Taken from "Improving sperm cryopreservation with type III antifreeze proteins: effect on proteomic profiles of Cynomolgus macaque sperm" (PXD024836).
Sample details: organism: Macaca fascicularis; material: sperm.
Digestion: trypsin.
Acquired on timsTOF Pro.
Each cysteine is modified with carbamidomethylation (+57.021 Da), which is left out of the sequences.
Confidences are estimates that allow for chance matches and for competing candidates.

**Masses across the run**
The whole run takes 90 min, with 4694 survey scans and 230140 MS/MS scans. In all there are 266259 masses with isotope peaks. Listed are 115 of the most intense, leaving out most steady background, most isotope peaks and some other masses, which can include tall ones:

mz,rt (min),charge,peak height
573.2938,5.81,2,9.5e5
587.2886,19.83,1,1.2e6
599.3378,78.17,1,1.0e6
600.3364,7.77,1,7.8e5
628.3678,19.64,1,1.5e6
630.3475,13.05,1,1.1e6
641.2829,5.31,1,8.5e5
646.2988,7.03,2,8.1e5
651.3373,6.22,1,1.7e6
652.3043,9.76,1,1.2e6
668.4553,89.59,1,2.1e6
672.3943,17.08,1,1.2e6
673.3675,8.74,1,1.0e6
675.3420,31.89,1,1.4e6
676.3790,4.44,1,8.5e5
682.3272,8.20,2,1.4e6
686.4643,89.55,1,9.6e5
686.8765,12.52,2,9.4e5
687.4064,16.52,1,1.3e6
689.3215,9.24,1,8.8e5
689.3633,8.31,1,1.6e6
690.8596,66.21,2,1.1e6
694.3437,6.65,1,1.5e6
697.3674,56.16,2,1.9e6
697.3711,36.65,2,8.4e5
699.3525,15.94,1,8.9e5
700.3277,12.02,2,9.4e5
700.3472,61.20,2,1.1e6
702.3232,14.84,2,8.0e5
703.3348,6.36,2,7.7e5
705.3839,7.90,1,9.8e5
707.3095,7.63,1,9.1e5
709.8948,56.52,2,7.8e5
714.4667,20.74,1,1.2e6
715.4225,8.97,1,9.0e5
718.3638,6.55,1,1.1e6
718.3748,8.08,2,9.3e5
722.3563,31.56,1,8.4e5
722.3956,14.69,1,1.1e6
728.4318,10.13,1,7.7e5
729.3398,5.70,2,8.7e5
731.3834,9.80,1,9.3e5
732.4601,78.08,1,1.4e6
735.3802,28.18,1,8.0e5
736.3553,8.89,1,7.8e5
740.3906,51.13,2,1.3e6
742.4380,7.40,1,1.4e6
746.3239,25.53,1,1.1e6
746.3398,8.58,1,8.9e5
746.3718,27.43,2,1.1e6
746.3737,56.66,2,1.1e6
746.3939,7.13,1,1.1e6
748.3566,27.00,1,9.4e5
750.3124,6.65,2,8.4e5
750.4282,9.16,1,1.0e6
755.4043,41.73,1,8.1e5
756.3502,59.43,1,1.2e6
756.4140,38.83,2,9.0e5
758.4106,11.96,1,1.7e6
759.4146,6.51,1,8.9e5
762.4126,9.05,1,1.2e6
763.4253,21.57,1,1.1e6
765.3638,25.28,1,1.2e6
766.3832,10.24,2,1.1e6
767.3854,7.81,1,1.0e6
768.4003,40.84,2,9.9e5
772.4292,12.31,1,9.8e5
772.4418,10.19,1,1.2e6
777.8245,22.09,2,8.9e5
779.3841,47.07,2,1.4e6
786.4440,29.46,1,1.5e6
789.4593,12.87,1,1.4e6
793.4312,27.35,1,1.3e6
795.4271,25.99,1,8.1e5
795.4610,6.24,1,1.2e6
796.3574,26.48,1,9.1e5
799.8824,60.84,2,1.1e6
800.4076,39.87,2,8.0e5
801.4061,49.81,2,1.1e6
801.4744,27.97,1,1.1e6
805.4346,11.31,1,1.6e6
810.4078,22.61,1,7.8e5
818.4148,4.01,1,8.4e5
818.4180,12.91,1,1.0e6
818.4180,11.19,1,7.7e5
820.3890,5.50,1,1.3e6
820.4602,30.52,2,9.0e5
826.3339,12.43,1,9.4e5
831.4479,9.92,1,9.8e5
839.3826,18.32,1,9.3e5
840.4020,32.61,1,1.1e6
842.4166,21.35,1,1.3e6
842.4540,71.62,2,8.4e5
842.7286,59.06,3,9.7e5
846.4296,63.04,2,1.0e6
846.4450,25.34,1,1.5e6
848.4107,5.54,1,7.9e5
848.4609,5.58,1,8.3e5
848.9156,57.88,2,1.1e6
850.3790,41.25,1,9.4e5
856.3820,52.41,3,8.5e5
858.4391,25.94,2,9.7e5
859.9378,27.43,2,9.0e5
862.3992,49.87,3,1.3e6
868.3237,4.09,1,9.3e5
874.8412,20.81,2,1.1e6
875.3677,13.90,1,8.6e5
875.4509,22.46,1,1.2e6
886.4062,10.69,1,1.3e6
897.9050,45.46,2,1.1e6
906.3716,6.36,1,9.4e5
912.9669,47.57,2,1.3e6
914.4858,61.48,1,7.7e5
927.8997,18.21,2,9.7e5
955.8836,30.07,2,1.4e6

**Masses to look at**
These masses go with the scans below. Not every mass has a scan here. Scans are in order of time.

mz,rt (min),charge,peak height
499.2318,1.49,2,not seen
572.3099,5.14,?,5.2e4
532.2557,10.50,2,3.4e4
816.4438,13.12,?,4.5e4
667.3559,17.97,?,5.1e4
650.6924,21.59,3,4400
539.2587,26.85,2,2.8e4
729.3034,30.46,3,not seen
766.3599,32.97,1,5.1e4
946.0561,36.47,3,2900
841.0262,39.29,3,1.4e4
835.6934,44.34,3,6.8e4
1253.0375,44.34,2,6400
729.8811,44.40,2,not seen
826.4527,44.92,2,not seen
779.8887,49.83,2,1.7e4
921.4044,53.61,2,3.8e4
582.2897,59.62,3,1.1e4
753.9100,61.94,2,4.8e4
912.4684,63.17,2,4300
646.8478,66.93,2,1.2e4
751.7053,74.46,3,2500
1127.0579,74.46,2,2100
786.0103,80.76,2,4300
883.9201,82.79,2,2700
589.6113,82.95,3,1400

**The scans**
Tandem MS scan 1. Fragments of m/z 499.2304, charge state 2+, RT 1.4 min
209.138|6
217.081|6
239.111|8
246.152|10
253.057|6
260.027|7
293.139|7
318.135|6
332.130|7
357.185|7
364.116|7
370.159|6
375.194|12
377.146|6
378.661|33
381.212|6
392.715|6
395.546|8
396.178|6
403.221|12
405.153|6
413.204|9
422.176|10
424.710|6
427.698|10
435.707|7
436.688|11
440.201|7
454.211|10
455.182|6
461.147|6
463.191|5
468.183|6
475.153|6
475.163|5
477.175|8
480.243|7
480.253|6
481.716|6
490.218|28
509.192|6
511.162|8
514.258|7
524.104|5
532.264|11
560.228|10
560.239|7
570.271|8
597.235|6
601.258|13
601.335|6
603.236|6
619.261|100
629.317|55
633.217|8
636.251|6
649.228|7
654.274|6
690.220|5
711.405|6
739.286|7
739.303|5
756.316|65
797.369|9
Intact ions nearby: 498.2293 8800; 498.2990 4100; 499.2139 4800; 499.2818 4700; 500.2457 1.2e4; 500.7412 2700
Fragment ions:
246.152: y2 +AR
375.194: y3 +E
490.218: y4 +D
619.261: y5 +E
756.316: y6 +H
378.661: y6(2+)
357.185: y3-18
739.286: y6-17
Candidate: GALHEDEAR
Estimated confidence: confident

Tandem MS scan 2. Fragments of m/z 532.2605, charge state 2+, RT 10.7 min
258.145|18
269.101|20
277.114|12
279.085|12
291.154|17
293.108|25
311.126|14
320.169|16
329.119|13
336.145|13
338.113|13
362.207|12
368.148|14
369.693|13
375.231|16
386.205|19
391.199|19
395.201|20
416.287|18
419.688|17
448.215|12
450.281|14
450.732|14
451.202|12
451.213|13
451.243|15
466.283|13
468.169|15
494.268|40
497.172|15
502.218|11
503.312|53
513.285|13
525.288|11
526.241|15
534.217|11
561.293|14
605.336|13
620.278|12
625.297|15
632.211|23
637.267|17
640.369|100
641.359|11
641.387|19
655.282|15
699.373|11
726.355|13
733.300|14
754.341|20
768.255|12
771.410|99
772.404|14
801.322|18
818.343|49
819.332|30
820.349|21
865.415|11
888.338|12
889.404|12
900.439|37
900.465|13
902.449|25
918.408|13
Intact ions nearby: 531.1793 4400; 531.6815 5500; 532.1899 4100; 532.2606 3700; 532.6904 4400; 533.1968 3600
Fragment ions:
416.287: y4
503.312: y5 +S
640.369: y6 +H
771.410: y7 +M
386.205: y7(2+)
900.465: y8 +E
450.732: y8(2+)
293.108: b2 +YE
818.343: b7
395.201: HSLG internal
Candidate: YEMHSLGVK
Estimated confidence: confident

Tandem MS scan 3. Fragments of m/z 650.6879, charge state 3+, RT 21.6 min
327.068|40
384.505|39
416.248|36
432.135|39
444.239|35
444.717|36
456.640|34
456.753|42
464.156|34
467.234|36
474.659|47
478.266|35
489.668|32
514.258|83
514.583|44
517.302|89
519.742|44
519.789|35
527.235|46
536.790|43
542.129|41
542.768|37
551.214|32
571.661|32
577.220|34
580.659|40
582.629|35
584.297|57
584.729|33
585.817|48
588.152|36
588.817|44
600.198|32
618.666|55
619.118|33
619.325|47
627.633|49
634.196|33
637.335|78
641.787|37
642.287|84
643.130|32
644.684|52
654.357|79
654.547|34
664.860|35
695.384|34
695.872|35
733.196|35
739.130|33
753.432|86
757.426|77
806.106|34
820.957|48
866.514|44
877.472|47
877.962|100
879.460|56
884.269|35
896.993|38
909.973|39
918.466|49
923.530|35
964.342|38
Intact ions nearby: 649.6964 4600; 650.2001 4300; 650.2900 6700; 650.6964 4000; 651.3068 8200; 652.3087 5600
Fragment ions:
517.302: y4
654.357: y5 +H
753.432: y6 +V
866.514: y7 +I
923.530: y8 +G
519.789: y9(2+) +D
695.384: y12(2+) +TIH
877.472: y15(2+) +NLH
456.753: b8(2+)
514.258: b9(2+) +D
542.768: b10(2+) +G
637.335: y5-17
757.426: b7-18
879.460: b16-18(2+)
644.684: parent-18(3+)
Candidate: PVNLHTIHDGIVHTIQR
Estimated confidence: confident

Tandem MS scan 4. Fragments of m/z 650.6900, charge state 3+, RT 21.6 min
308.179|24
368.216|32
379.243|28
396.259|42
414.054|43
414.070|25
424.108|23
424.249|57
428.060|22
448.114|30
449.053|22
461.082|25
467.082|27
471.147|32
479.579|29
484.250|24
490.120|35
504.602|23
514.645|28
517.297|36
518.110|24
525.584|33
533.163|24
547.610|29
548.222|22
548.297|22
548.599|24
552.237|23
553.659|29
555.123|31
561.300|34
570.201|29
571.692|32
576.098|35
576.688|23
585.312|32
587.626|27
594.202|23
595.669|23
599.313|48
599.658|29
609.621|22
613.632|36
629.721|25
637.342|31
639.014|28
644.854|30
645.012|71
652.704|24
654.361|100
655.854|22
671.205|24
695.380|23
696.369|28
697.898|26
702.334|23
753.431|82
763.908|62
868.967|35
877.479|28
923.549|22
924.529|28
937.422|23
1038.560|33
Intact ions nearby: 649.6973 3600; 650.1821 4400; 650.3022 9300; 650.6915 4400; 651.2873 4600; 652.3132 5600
Same precursor as scan 3 and at about the same time. Shared peaks include scan 3's y4, y5, y6, y8, y12(2+) and y15(2+).
Fragment ions:
517.297: y4
654.361: y5 +H
753.431: y6 +V
923.549: y8 +GI
1038.560: y9 +D
644.854: y11(2+) +IH
695.380: y12(2+) +T
763.908: y13(2+) +H
877.479: y15(2+) +NL
585.312: y15(3+)
424.249: b4
561.300: b5 +H
599.313: b11(2+)
637.342: y5-17
368.216: y6-18(2+)
868.967: y15-17(2+)
396.259: a4
645.012: parent-17(3+)
Candidate: PVNLHTIHDGIVHTIQR
Estimated confidence: confident

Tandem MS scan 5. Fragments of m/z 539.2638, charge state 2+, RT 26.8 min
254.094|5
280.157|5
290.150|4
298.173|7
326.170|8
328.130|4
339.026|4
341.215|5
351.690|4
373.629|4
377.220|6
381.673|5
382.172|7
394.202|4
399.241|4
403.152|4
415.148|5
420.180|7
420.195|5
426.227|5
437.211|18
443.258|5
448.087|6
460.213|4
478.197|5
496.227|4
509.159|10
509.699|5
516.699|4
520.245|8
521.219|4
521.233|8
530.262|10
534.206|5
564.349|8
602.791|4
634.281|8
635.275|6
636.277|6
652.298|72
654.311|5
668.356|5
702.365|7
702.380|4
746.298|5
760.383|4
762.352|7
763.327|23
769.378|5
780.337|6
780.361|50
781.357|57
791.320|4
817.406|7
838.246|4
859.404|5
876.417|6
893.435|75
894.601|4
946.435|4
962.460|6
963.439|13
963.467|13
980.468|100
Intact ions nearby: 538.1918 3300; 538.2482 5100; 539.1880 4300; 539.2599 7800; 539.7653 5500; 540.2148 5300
Fragment ions:
437.211: y3 +FDR
652.298: y5 +NT
780.361: y6 +Q
893.435: y7 +L
980.468: y8 +S
298.173: b3 +PSL
426.227: b4 +Q
420.180: y3-17
520.245: y4-18
521.233: y4-17
634.281: y5-18
635.275: y5-17
762.352: y6-18
763.327: y6-17
381.673: y6-18(2+)
382.172: y6-17(2+)
876.417: y7-17
962.460: y8-18
963.439: y8-17
280.157: b3-18
530.262: parent-18(2+)
Candidate: PSLQNTFDR
Estimated confidence: confident

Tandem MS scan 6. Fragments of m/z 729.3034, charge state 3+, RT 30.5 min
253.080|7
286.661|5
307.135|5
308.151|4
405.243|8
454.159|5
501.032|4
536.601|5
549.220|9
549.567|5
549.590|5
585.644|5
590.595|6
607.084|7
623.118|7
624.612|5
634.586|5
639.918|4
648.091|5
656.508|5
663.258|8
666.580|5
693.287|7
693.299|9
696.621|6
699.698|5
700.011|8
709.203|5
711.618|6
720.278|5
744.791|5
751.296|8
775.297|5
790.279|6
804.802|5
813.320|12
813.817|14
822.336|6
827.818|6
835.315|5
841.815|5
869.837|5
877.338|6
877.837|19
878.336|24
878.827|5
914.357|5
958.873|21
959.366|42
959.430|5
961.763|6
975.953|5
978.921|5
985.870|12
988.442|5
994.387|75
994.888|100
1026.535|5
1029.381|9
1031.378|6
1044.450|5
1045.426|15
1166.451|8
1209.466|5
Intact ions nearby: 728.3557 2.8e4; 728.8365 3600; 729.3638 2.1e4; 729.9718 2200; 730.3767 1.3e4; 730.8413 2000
Fragment ions:
751.296: y5
914.357: y6 +Y
1029.381: y7 +D
1166.451: y8 +H
720.278: y10(2+) +SW
877.338: y13(2+) +EGQ
958.873: y14(2+) +Y
994.387: y15(2+) +A
663.258: y15(3+)
775.297: y11-18(2+)
985.870: y15-17(2+)
994.888: y15(2+)+i
Candidate: VVAYEGQSWHDYCFHCK
Estimated confidence: confident

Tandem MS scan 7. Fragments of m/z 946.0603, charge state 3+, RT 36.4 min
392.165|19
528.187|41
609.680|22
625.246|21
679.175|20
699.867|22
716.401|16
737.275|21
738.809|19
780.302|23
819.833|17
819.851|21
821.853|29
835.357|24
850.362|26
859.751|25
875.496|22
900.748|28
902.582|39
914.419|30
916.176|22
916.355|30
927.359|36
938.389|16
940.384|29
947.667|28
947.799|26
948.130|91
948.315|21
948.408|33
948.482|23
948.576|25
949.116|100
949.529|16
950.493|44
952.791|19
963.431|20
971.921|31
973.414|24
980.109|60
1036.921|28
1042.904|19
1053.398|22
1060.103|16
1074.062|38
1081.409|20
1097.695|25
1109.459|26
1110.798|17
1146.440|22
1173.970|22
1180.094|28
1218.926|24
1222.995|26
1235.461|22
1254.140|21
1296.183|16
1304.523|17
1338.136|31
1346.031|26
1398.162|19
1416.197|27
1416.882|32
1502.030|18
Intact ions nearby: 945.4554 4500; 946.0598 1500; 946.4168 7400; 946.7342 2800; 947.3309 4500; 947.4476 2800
Fragment ions:
392.165: y3 +CGR
737.275: y6 +DET
850.362: y7 +I
835.357: y14(2+)
971.921: y16(2+) +WS
819.833: b13(2+)
1222.995: b20(2+)
1109.459: y9-18
1346.031: y22-17(2+)
940.384: parent-17(3+)
Candidate: KETCEMDWSDKVEAYNIDETCGR
Estimated confidence: possible

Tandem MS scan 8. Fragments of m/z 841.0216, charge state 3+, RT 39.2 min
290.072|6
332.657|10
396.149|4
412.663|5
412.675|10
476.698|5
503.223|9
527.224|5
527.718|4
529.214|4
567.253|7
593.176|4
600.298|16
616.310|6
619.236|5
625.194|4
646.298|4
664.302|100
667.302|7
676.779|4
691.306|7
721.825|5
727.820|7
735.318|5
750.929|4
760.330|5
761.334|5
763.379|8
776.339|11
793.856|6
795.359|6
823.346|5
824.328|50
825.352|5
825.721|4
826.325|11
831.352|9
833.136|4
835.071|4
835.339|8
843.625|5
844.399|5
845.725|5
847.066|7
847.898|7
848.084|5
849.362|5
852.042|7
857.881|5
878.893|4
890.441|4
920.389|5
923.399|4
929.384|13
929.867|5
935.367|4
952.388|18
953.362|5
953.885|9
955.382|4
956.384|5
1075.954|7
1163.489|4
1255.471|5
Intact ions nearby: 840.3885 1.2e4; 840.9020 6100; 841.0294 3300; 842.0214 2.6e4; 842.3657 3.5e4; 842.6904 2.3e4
Fragment ions:
567.253: y5
664.302: y6 +P
332.657: y6(2+)
824.328: y7 +C
412.675: y7(2+)
952.388: y8 +Q
476.698: y8(2+)
527.224: y9(2+) +T
735.318: y13(2+)
503.223: b4
616.310: b5 +I
763.379: b6 +F
923.399: b7 +C
691.306: b11(2+)
849.362: b14(2+) +STQ
929.384: b15(2+) +C
646.298: y6-18
935.367: y8-17
619.236: y11-18(2+)
776.339: b13-18(2+)
920.389: b15-18(2+)
835.339: parent-17(3+)
Candidate: VKDCIFCELTDSTQCPGTSM[Oxidation]R
Estimated confidence: confident

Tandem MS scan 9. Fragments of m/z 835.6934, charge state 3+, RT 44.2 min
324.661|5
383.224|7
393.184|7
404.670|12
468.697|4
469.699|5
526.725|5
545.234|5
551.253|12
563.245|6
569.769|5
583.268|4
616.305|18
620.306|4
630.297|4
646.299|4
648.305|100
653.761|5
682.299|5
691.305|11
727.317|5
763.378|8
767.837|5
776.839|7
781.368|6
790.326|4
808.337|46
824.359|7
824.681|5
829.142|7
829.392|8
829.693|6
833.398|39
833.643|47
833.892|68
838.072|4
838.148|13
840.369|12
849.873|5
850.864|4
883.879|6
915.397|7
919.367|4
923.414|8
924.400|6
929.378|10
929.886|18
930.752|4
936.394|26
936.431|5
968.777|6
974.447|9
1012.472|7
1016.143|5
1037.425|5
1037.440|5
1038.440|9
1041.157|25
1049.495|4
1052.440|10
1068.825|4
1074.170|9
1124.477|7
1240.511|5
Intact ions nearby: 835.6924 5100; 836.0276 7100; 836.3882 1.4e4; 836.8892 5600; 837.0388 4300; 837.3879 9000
Relative to scan 8, this peptide measures about 15.98 Da lighter. Recurring here: scan 8's b5, b6, b7, b11(2+) and b15(2+). Moved by the same mass, divided by the ion's charge: that scan's y6 to 648.305, y6(2+) to 324.661, y7 to 808.337, y8 to 936.394, y8(2+) to 468.697.
Fragment ions:
393.184: y3 +SMR
551.253: y5 +GT
648.305: y6 +P
324.661: y6(2+)
808.337: y7 +C
404.670: y7(2+)
936.394: y8 +Q
468.697: y8(2+)
1037.440: y9 +T
1124.477: y10 +S
727.317: y13(2+) +LTD
616.305: b5
763.378: b6 +F
923.414: b7 +C
1052.440: b8 +E
526.725: b8(2+)
583.268: b9(2+) +L
691.305: b11(2+) +TD
929.378: b15(2+)
630.297: y6-18
790.326: y7-18
919.367: y8-17
682.299: b11-18(2+)
776.839: b13-17(2+)
840.369: b14-18(2+)
829.693: parent-18(3+)
929.886: b15(2+)+i
Candidate: VKDCIFCELTDSTQCPGTSMR
Estimated confidence: confident

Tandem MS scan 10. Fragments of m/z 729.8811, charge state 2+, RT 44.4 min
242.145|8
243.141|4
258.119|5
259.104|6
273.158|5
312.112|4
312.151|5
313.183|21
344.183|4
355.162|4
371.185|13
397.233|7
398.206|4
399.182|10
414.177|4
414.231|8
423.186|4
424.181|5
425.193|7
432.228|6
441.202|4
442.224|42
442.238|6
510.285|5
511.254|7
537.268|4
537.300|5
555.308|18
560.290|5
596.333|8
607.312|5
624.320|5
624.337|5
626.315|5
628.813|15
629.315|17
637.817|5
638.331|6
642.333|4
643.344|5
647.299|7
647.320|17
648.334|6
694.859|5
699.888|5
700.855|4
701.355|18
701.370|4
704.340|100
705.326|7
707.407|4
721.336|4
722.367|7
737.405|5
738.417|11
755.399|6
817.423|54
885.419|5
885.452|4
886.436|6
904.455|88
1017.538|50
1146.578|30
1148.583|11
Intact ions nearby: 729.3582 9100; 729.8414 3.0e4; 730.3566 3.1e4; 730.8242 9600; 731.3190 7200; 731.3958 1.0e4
Fragment ions:
432.228: y3 +WAR
560.290: y4 +Q
647.320: y5 +S
704.340: y6 +G
817.423: y7 +I
904.455: y8 +S
1017.538: y9 +L
1146.578: y10 +E
637.817: y11(2+) +Q
313.183: b3 +ALQ
442.224: b4 +E
555.308: b5 +L
642.333: b6 +S
629.315: y5-18
886.436: y8-18
628.813: y11-18(2+)
537.300: b5-18
737.405: b7-18
414.231: a4
242.145: LQ internal
258.119: WA internal
Candidate: ALQELSIGSQWAR
Estimated confidence: confident

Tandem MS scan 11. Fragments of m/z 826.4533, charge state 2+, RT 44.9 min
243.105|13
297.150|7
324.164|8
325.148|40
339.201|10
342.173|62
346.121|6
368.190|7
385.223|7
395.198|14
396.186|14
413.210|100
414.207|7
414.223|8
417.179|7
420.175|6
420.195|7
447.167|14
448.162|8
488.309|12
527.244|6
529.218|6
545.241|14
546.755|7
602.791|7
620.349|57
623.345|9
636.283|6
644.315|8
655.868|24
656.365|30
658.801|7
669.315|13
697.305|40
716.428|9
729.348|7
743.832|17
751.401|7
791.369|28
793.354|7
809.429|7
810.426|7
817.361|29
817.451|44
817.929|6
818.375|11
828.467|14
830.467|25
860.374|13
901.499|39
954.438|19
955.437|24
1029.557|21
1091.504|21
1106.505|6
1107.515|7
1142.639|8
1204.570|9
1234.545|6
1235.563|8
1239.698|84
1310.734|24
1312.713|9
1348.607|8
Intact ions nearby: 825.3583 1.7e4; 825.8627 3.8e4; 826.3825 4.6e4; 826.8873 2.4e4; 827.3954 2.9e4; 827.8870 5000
Fragment ions:
488.309: y4
716.428: y6 +EV
830.467: y7 +N
901.499: y8 +A
1029.557: y9 +Q
1142.639: y10 +L
1239.698: y11 +P
620.349: y11(2+)
1310.734: y12 +A
655.868: y12(2+)
243.105: b2 +QN
342.173: b3 +V
413.210: b4 +A
623.345: b6 +PL
751.401: b7 +Q
324.164: b3-18
325.148: b3-17
395.198: b4-18
396.186: b4-17
817.451: parent-18(2+)
817.929: parent-17(2+)
339.201: PLQ internal
656.365: y12(2+)+i
Candidate: QNVAPLQANEVSILR
Estimated confidence: confident

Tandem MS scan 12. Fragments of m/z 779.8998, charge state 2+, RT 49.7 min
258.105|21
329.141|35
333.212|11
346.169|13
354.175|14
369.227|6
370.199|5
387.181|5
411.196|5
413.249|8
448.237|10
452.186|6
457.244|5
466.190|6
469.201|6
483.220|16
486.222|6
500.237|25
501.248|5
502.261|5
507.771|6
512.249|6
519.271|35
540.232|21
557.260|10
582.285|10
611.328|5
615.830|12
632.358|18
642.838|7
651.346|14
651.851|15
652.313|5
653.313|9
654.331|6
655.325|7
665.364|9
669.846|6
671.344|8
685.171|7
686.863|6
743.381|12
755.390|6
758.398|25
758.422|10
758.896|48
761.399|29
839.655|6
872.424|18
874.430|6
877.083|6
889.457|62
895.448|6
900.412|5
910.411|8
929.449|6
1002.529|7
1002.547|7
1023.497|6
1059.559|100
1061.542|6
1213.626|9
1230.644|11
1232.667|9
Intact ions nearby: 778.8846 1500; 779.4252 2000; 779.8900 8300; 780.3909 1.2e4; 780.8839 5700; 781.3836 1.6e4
Fragment ions:
333.212: y3 +SVK
448.237: y4 +D
519.271: y5 +A
632.358: y6 +I
761.399: y7 +E
889.457: y8 +Q
1002.547: y9 +I
1059.559: y10 +G
1230.644: y11 +K[Carbamyl]
615.830: y11(2+)
651.346: y12(2+) +A
686.863: y13(2+) +A
258.105: b3 +DAA
329.141: b4 +A
500.237: b5 +K[Carbamyl]
557.260: b6 +G
743.381: y7-18
872.424: y8-17
1213.626: y11-17
642.838: y12-17(2+)
483.220: b5-17
540.232: b6-17
653.313: b7-17
910.411: b9-17
1023.497: b10-17
512.249: b10-17(2+)
387.181: IADS internal
651.851: y12(2+)+i
Candidate: DAAAK[Carbamyl]GIQEIADSVK
Estimated confidence: probable

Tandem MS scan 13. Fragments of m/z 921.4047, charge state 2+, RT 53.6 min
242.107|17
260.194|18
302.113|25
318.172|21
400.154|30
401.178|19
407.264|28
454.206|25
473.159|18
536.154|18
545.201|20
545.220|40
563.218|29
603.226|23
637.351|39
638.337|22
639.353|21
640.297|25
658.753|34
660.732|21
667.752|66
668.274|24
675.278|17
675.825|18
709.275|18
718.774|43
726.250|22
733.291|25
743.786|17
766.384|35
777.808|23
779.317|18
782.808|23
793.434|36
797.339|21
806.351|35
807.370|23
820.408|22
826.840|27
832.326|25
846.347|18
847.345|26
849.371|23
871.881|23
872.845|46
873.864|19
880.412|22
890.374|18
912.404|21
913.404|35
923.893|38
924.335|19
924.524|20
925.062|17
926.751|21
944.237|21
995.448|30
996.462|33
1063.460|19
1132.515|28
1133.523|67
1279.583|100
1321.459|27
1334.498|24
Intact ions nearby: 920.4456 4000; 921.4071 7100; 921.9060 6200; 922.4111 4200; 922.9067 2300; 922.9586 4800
Fragment ions:
260.194: y2 +LK
407.264: y3 +F
637.351: y5 +ET
766.384: y6 +E
995.448: y8 +DN
1132.515: y9 +H
1279.583: y10 +F
640.297: y10(2+)
675.825: y11(2+) +A
806.351: y13(2+) +CT
871.881: y14(2+) +M
563.218: b5
847.345: b7 +FH
603.226: b10(2+) +DNE
1334.498: b11 +E
667.752: b11(2+)
797.339: y13-18(2+)
545.220: b5-18
658.753: b11-18(2+)
709.275: b12-18(2+)
782.808: b13-18(2+)
912.404: parent-18(2+)
Candidate: VMCTAFHDNEETFLK
Estimated confidence: confident

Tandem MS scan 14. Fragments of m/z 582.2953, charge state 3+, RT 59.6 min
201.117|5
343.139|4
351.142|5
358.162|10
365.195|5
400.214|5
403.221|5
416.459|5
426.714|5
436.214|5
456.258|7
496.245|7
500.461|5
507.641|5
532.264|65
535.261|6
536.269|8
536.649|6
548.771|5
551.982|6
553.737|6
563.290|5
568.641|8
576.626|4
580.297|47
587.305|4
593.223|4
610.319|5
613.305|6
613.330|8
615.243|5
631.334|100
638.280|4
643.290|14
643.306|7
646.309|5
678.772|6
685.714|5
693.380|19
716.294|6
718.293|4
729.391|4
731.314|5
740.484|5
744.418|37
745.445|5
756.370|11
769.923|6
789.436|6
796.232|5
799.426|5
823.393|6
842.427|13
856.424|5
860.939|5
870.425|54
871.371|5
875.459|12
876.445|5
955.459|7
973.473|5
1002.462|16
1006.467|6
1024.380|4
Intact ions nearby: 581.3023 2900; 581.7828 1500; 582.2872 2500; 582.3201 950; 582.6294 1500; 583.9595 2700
Fragment ions:
403.221: y3 +EVR
532.264: y4 +E
631.334: y5 +V
744.418: y6 +I
875.459: y7 +M
643.306: b5
870.425: b7 +LN
613.330: y5-18
799.426: y13-18(2+)
496.245: b4-18
426.714: b7-18(2+)
548.771: b9-18(2+)
842.427: a7
576.626: parent-17(3+)
Candidate: EIRDELNMIVEEVR
Estimated confidence: probable

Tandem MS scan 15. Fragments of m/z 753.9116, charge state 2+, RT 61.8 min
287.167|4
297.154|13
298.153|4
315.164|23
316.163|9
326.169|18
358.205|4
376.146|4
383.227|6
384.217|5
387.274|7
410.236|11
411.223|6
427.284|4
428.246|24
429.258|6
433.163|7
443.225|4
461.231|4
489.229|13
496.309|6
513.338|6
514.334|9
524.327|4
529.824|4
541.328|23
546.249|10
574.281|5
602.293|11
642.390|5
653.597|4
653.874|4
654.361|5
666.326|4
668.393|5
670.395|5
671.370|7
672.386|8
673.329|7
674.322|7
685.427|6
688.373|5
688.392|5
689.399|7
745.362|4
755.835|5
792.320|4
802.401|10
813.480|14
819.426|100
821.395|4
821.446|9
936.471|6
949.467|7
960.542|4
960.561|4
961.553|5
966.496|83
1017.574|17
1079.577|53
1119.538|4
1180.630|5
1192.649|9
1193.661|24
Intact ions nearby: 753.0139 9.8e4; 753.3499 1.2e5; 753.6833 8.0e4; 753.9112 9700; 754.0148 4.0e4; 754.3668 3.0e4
Fragment ions:
819.426: y7
966.496: y8 +F
1079.577: y9 +L
1192.649: y10 +L
315.164: b3 +NSL
428.246: b4 +L
541.328: b5 +L
688.392: b6 +F
802.401: y7-17
949.467: y8-17
688.373: y12-17(2+)
297.154: b3-18
410.236: b4-18
411.223: b4-17
671.370: b6-17
287.167: a3
513.338: a5
427.284: SLLL internal
Candidate: NSLLLFPNYNLAK
Estimated confidence: probable

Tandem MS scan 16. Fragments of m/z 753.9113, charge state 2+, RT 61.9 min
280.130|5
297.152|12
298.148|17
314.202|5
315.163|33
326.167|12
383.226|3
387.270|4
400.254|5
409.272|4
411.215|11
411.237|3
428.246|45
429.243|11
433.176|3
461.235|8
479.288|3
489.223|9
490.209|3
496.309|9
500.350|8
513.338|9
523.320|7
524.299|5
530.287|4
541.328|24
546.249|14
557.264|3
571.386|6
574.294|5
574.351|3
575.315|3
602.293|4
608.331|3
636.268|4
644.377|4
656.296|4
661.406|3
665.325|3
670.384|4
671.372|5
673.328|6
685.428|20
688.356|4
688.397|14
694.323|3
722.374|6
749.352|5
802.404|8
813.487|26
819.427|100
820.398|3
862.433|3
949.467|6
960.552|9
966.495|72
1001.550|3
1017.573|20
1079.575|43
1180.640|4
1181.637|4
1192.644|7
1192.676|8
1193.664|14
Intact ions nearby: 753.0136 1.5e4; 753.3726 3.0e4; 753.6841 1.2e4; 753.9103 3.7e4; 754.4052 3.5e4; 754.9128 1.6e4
The same precursor as scan 15 and at about the same time. Shared peaks include that scan's b3, b4, b5, b6, y7, y8 and y9.
Fragment ions:
608.331: y5
722.374: y6 +N
819.427: y7 +P
966.495: y8 +F
1079.575: y9 +L
315.163: b3 +NSL
428.246: b4 +L
541.328: b5 +L
688.397: b6 +F
314.202: y3-17
802.404: y7-17
949.467: y8-17
297.152: b3-18
411.215: b4-17
523.320: b5-18
524.299: b5-17
670.384: b6-18
671.372: b6-17
400.254: a4
673.328: PNYNLA internal
Candidate: NSLLLFPNYNLAK
Estimated confidence: confident

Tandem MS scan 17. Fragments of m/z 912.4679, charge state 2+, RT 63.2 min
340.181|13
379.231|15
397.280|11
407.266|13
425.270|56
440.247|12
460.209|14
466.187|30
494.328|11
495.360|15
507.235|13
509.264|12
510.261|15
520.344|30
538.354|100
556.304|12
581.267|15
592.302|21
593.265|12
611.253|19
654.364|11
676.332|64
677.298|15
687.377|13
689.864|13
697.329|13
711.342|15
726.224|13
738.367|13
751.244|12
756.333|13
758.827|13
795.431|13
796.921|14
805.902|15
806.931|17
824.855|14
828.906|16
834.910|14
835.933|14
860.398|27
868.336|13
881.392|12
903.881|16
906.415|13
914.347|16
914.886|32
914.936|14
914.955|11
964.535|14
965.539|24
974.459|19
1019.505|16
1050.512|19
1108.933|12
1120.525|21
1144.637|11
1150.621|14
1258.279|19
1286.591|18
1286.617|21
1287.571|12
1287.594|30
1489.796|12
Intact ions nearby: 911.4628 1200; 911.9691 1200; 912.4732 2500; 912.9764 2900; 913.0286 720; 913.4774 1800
Fragment ions:
466.187: y4
676.332: y6 +PL
860.398: y8 +PS
974.459: y9 +N
1286.617: y12 +PSQ
425.270: b4
538.354: b5 +L
964.535: b9
407.266: b4-18
520.344: b5-18
397.280: a4
440.247: PLQT internal
Candidate: ITPLLPSQNPSPLQTSM
Estimated confidence: likely

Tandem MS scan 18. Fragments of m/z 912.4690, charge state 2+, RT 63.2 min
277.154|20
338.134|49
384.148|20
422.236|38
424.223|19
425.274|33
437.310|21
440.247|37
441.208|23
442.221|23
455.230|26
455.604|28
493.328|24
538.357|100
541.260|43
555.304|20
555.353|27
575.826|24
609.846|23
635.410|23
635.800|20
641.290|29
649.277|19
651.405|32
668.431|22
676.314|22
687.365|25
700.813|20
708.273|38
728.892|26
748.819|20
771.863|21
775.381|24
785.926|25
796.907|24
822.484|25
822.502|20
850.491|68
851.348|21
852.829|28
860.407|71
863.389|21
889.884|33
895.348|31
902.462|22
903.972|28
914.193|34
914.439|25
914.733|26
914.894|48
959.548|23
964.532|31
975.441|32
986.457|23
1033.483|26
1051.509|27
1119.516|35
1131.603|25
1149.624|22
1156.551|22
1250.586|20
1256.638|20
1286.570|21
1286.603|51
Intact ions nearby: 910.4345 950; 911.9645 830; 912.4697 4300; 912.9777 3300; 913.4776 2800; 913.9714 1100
Fragment ions:
338.134: y3 +TSM
676.314: y6 +PLQ
860.407: y8 +PS
1286.603: y12
425.274: b4
538.357: b5 +L
635.410: b6 +P
850.491: b8 +SQ
964.532: b9 +N
1131.603: b11-17
822.502: a8
903.972: parent-17(2+)
440.247: PLQT internal
Candidate: ITPLLPSQNPSPLQTSM
Estimated confidence: likely

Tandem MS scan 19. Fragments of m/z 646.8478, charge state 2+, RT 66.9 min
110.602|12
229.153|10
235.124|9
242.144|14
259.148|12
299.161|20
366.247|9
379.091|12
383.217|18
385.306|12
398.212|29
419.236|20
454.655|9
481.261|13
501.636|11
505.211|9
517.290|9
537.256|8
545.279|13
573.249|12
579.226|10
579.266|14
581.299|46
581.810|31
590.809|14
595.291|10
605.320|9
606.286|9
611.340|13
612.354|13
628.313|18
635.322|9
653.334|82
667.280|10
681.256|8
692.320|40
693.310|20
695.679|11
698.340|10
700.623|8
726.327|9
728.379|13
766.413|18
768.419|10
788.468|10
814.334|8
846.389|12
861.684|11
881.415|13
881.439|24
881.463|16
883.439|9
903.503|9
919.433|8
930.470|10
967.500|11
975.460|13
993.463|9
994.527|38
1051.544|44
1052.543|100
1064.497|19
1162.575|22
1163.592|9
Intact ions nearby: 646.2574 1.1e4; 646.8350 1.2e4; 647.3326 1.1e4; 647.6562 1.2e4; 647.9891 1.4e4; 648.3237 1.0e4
Fragment ions:
419.236: y3 +FPR
653.334: y5 +SF
766.413: y6 +L
881.439: y7 +D
994.527: y8 +L
1051.544: y9 +G
242.144: b2 +LQ
635.322: y5-18
1162.575: y10-17
581.299: y10-18(2+)
Candidate: LQGLDLSFFPR
Estimated confidence: confident

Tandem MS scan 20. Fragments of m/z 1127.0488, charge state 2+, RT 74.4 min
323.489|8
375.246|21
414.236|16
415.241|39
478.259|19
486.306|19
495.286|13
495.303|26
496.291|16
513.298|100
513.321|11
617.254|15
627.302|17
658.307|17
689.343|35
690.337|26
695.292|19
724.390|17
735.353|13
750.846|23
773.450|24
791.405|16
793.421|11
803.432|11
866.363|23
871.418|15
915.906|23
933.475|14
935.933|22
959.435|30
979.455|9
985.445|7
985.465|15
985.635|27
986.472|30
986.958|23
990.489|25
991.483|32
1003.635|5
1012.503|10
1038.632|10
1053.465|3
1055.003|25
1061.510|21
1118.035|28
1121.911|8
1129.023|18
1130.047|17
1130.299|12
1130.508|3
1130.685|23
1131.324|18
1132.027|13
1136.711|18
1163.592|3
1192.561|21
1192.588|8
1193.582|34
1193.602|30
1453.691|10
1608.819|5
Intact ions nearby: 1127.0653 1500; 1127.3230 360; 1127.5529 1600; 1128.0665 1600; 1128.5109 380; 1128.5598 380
Fragment ions:
689.343: y6
933.475: y8 +ML
990.489: y9 +G
1061.510: y10 +A
985.465: y18(2+)
513.298: b5
724.390: b7 +PN
1192.588: b11
495.286: b5-18
793.421: b8-18
1118.035: parent-18(2+)
Candidate: LAVTQPNSSFFAGMLEGELNK
Estimated confidence: probable

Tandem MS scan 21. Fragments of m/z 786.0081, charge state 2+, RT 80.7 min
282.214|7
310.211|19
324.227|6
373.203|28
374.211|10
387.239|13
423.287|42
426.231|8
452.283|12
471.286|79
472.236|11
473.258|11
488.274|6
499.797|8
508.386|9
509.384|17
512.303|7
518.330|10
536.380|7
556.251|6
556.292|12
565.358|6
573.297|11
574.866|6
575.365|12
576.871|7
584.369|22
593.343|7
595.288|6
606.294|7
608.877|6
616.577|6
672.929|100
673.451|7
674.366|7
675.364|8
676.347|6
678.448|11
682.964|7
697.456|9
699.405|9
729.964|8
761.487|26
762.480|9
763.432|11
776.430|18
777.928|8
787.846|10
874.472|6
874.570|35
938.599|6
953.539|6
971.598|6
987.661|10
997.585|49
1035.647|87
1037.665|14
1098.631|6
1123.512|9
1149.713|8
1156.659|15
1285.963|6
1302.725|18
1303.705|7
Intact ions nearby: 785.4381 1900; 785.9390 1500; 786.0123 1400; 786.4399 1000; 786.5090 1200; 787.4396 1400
Fragment ions:
471.286: y4
584.369: y5 +I
697.456: y6 +I
938.599: y8 +QL
1035.647: y9 +P
518.330: y9(2+)
574.866: y10(2+) +L
672.929: y12(2+) +PV
324.227: b3 +ILP
423.287: b4 +V
536.380: b5 +L
761.487: b7 +PQ
874.570: b8 +L
987.661: b9 +I
508.386: a5
310.211: LPV internal
452.283: LPQL internal
Candidate: ILPVLPQLIIPIKN
Estimated confidence: possible
Alternative assignments: ILPVIPQLIIPIKN (possible)
Leucine and isoleucine cannot be told apart here.

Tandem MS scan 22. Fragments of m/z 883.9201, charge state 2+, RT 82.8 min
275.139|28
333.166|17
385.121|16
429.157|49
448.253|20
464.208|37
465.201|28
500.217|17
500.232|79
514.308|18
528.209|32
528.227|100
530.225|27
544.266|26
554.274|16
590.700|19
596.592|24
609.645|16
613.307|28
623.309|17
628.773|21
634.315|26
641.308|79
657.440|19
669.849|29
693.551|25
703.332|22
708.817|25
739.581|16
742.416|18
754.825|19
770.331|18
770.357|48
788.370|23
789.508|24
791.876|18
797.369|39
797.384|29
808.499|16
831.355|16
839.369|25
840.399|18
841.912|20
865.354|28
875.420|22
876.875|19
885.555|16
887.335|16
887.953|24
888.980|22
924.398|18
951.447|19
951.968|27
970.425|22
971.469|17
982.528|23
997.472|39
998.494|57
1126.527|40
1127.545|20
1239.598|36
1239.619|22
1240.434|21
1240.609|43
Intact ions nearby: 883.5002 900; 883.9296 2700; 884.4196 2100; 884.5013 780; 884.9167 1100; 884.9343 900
Fragment ions:
464.208: y4
634.315: y6 +GL
797.384: y7 +Y
1126.527: y10 +ESI
1239.619: y11 +L
669.849: y12(2+) +V
791.876: y14(2+) +DE
840.399: y15(2+) +P
429.157: b4
528.227: b5 +V
641.308: b6 +L
770.357: b7 +E
623.309: b6-18
839.369: b8-18
500.232: a5
875.420: parent-17(2+)
554.274: PDEVL internal
Candidate: SPDEVLESIYGLMEGK
Estimated confidence: confident

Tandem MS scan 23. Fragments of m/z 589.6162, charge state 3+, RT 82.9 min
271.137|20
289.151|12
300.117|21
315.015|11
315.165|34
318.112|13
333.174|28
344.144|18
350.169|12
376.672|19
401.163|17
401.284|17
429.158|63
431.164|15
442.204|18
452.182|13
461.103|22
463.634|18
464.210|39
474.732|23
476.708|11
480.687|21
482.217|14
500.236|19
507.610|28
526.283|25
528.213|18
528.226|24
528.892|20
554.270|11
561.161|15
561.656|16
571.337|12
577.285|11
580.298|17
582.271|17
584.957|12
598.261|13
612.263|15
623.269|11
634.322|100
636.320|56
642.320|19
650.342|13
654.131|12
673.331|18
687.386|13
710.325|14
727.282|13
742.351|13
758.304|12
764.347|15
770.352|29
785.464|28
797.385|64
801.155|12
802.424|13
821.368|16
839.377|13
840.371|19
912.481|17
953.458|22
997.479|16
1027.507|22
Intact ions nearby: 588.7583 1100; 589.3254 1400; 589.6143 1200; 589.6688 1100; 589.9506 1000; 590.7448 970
The same neutral mass as scan 22, in a different charge state and at about the same time. Recurring here: scan 22's b4, b5, b7, y4, y6 and y7.
Fragment ions:
333.174: y3 +EGK
464.210: y4 +M
289.151: y5(2+) +L
634.322: y6 +G
797.385: y7 +Y
300.117: b3 +SPD
429.158: b4 +E
528.226: b5 +V
770.352: b7 +LE
315.165: y3-18
839.377: b8-18
401.163: a4
742.351: a7
318.112: MEG internal
344.144: DEV internal
Candidate: SPDEVLESIYGLMEGK
Estimated confidence: confident

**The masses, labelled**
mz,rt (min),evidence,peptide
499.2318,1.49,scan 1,GALHEDEAR
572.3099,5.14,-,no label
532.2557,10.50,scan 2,YEMHSLGVK
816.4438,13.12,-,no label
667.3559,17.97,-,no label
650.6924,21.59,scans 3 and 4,PVNLHTIHDGIVHTIQR
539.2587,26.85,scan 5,PSLQNTFDR
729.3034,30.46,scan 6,VVAYEGQSWHDYCFHCK
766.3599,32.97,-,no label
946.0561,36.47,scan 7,KETCEMDWSDKVEAYNIDETCGR (uncertain)
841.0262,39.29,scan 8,VKDCIFCELTDSTQCPGTSM[Oxidation]R
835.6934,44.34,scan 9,VKDCIFCELTDSTQCPGTSMR
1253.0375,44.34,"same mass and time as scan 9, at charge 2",VKDCIFCELTDSTQCPGTSMR
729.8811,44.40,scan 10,ALQELSIGSQWAR
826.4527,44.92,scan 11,QNVAPLQANEVSILR
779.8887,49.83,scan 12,DAAAK[Carbamyl]GIQEIADSVK
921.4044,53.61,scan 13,VMCTAFHDNEETFLK
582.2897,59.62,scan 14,EIRDELNMIVEEVR
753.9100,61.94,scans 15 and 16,NSLLLFPNYNLAK
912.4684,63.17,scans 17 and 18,ITPLLPSQNPSPLQTSM (uncertain)
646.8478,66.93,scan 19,LQGLDLSFFPR
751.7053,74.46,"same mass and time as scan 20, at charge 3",LAVTQPNSSFFAGMLEGELNK
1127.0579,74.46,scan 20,LAVTQPNSSFFAGMLEGELNK
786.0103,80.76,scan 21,ILPVLPQLIIPIKN (I or L uncertain)
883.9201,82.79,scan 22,SPDEVLESIYGLMEGK
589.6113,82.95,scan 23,SPDEVLESIYGLMEGK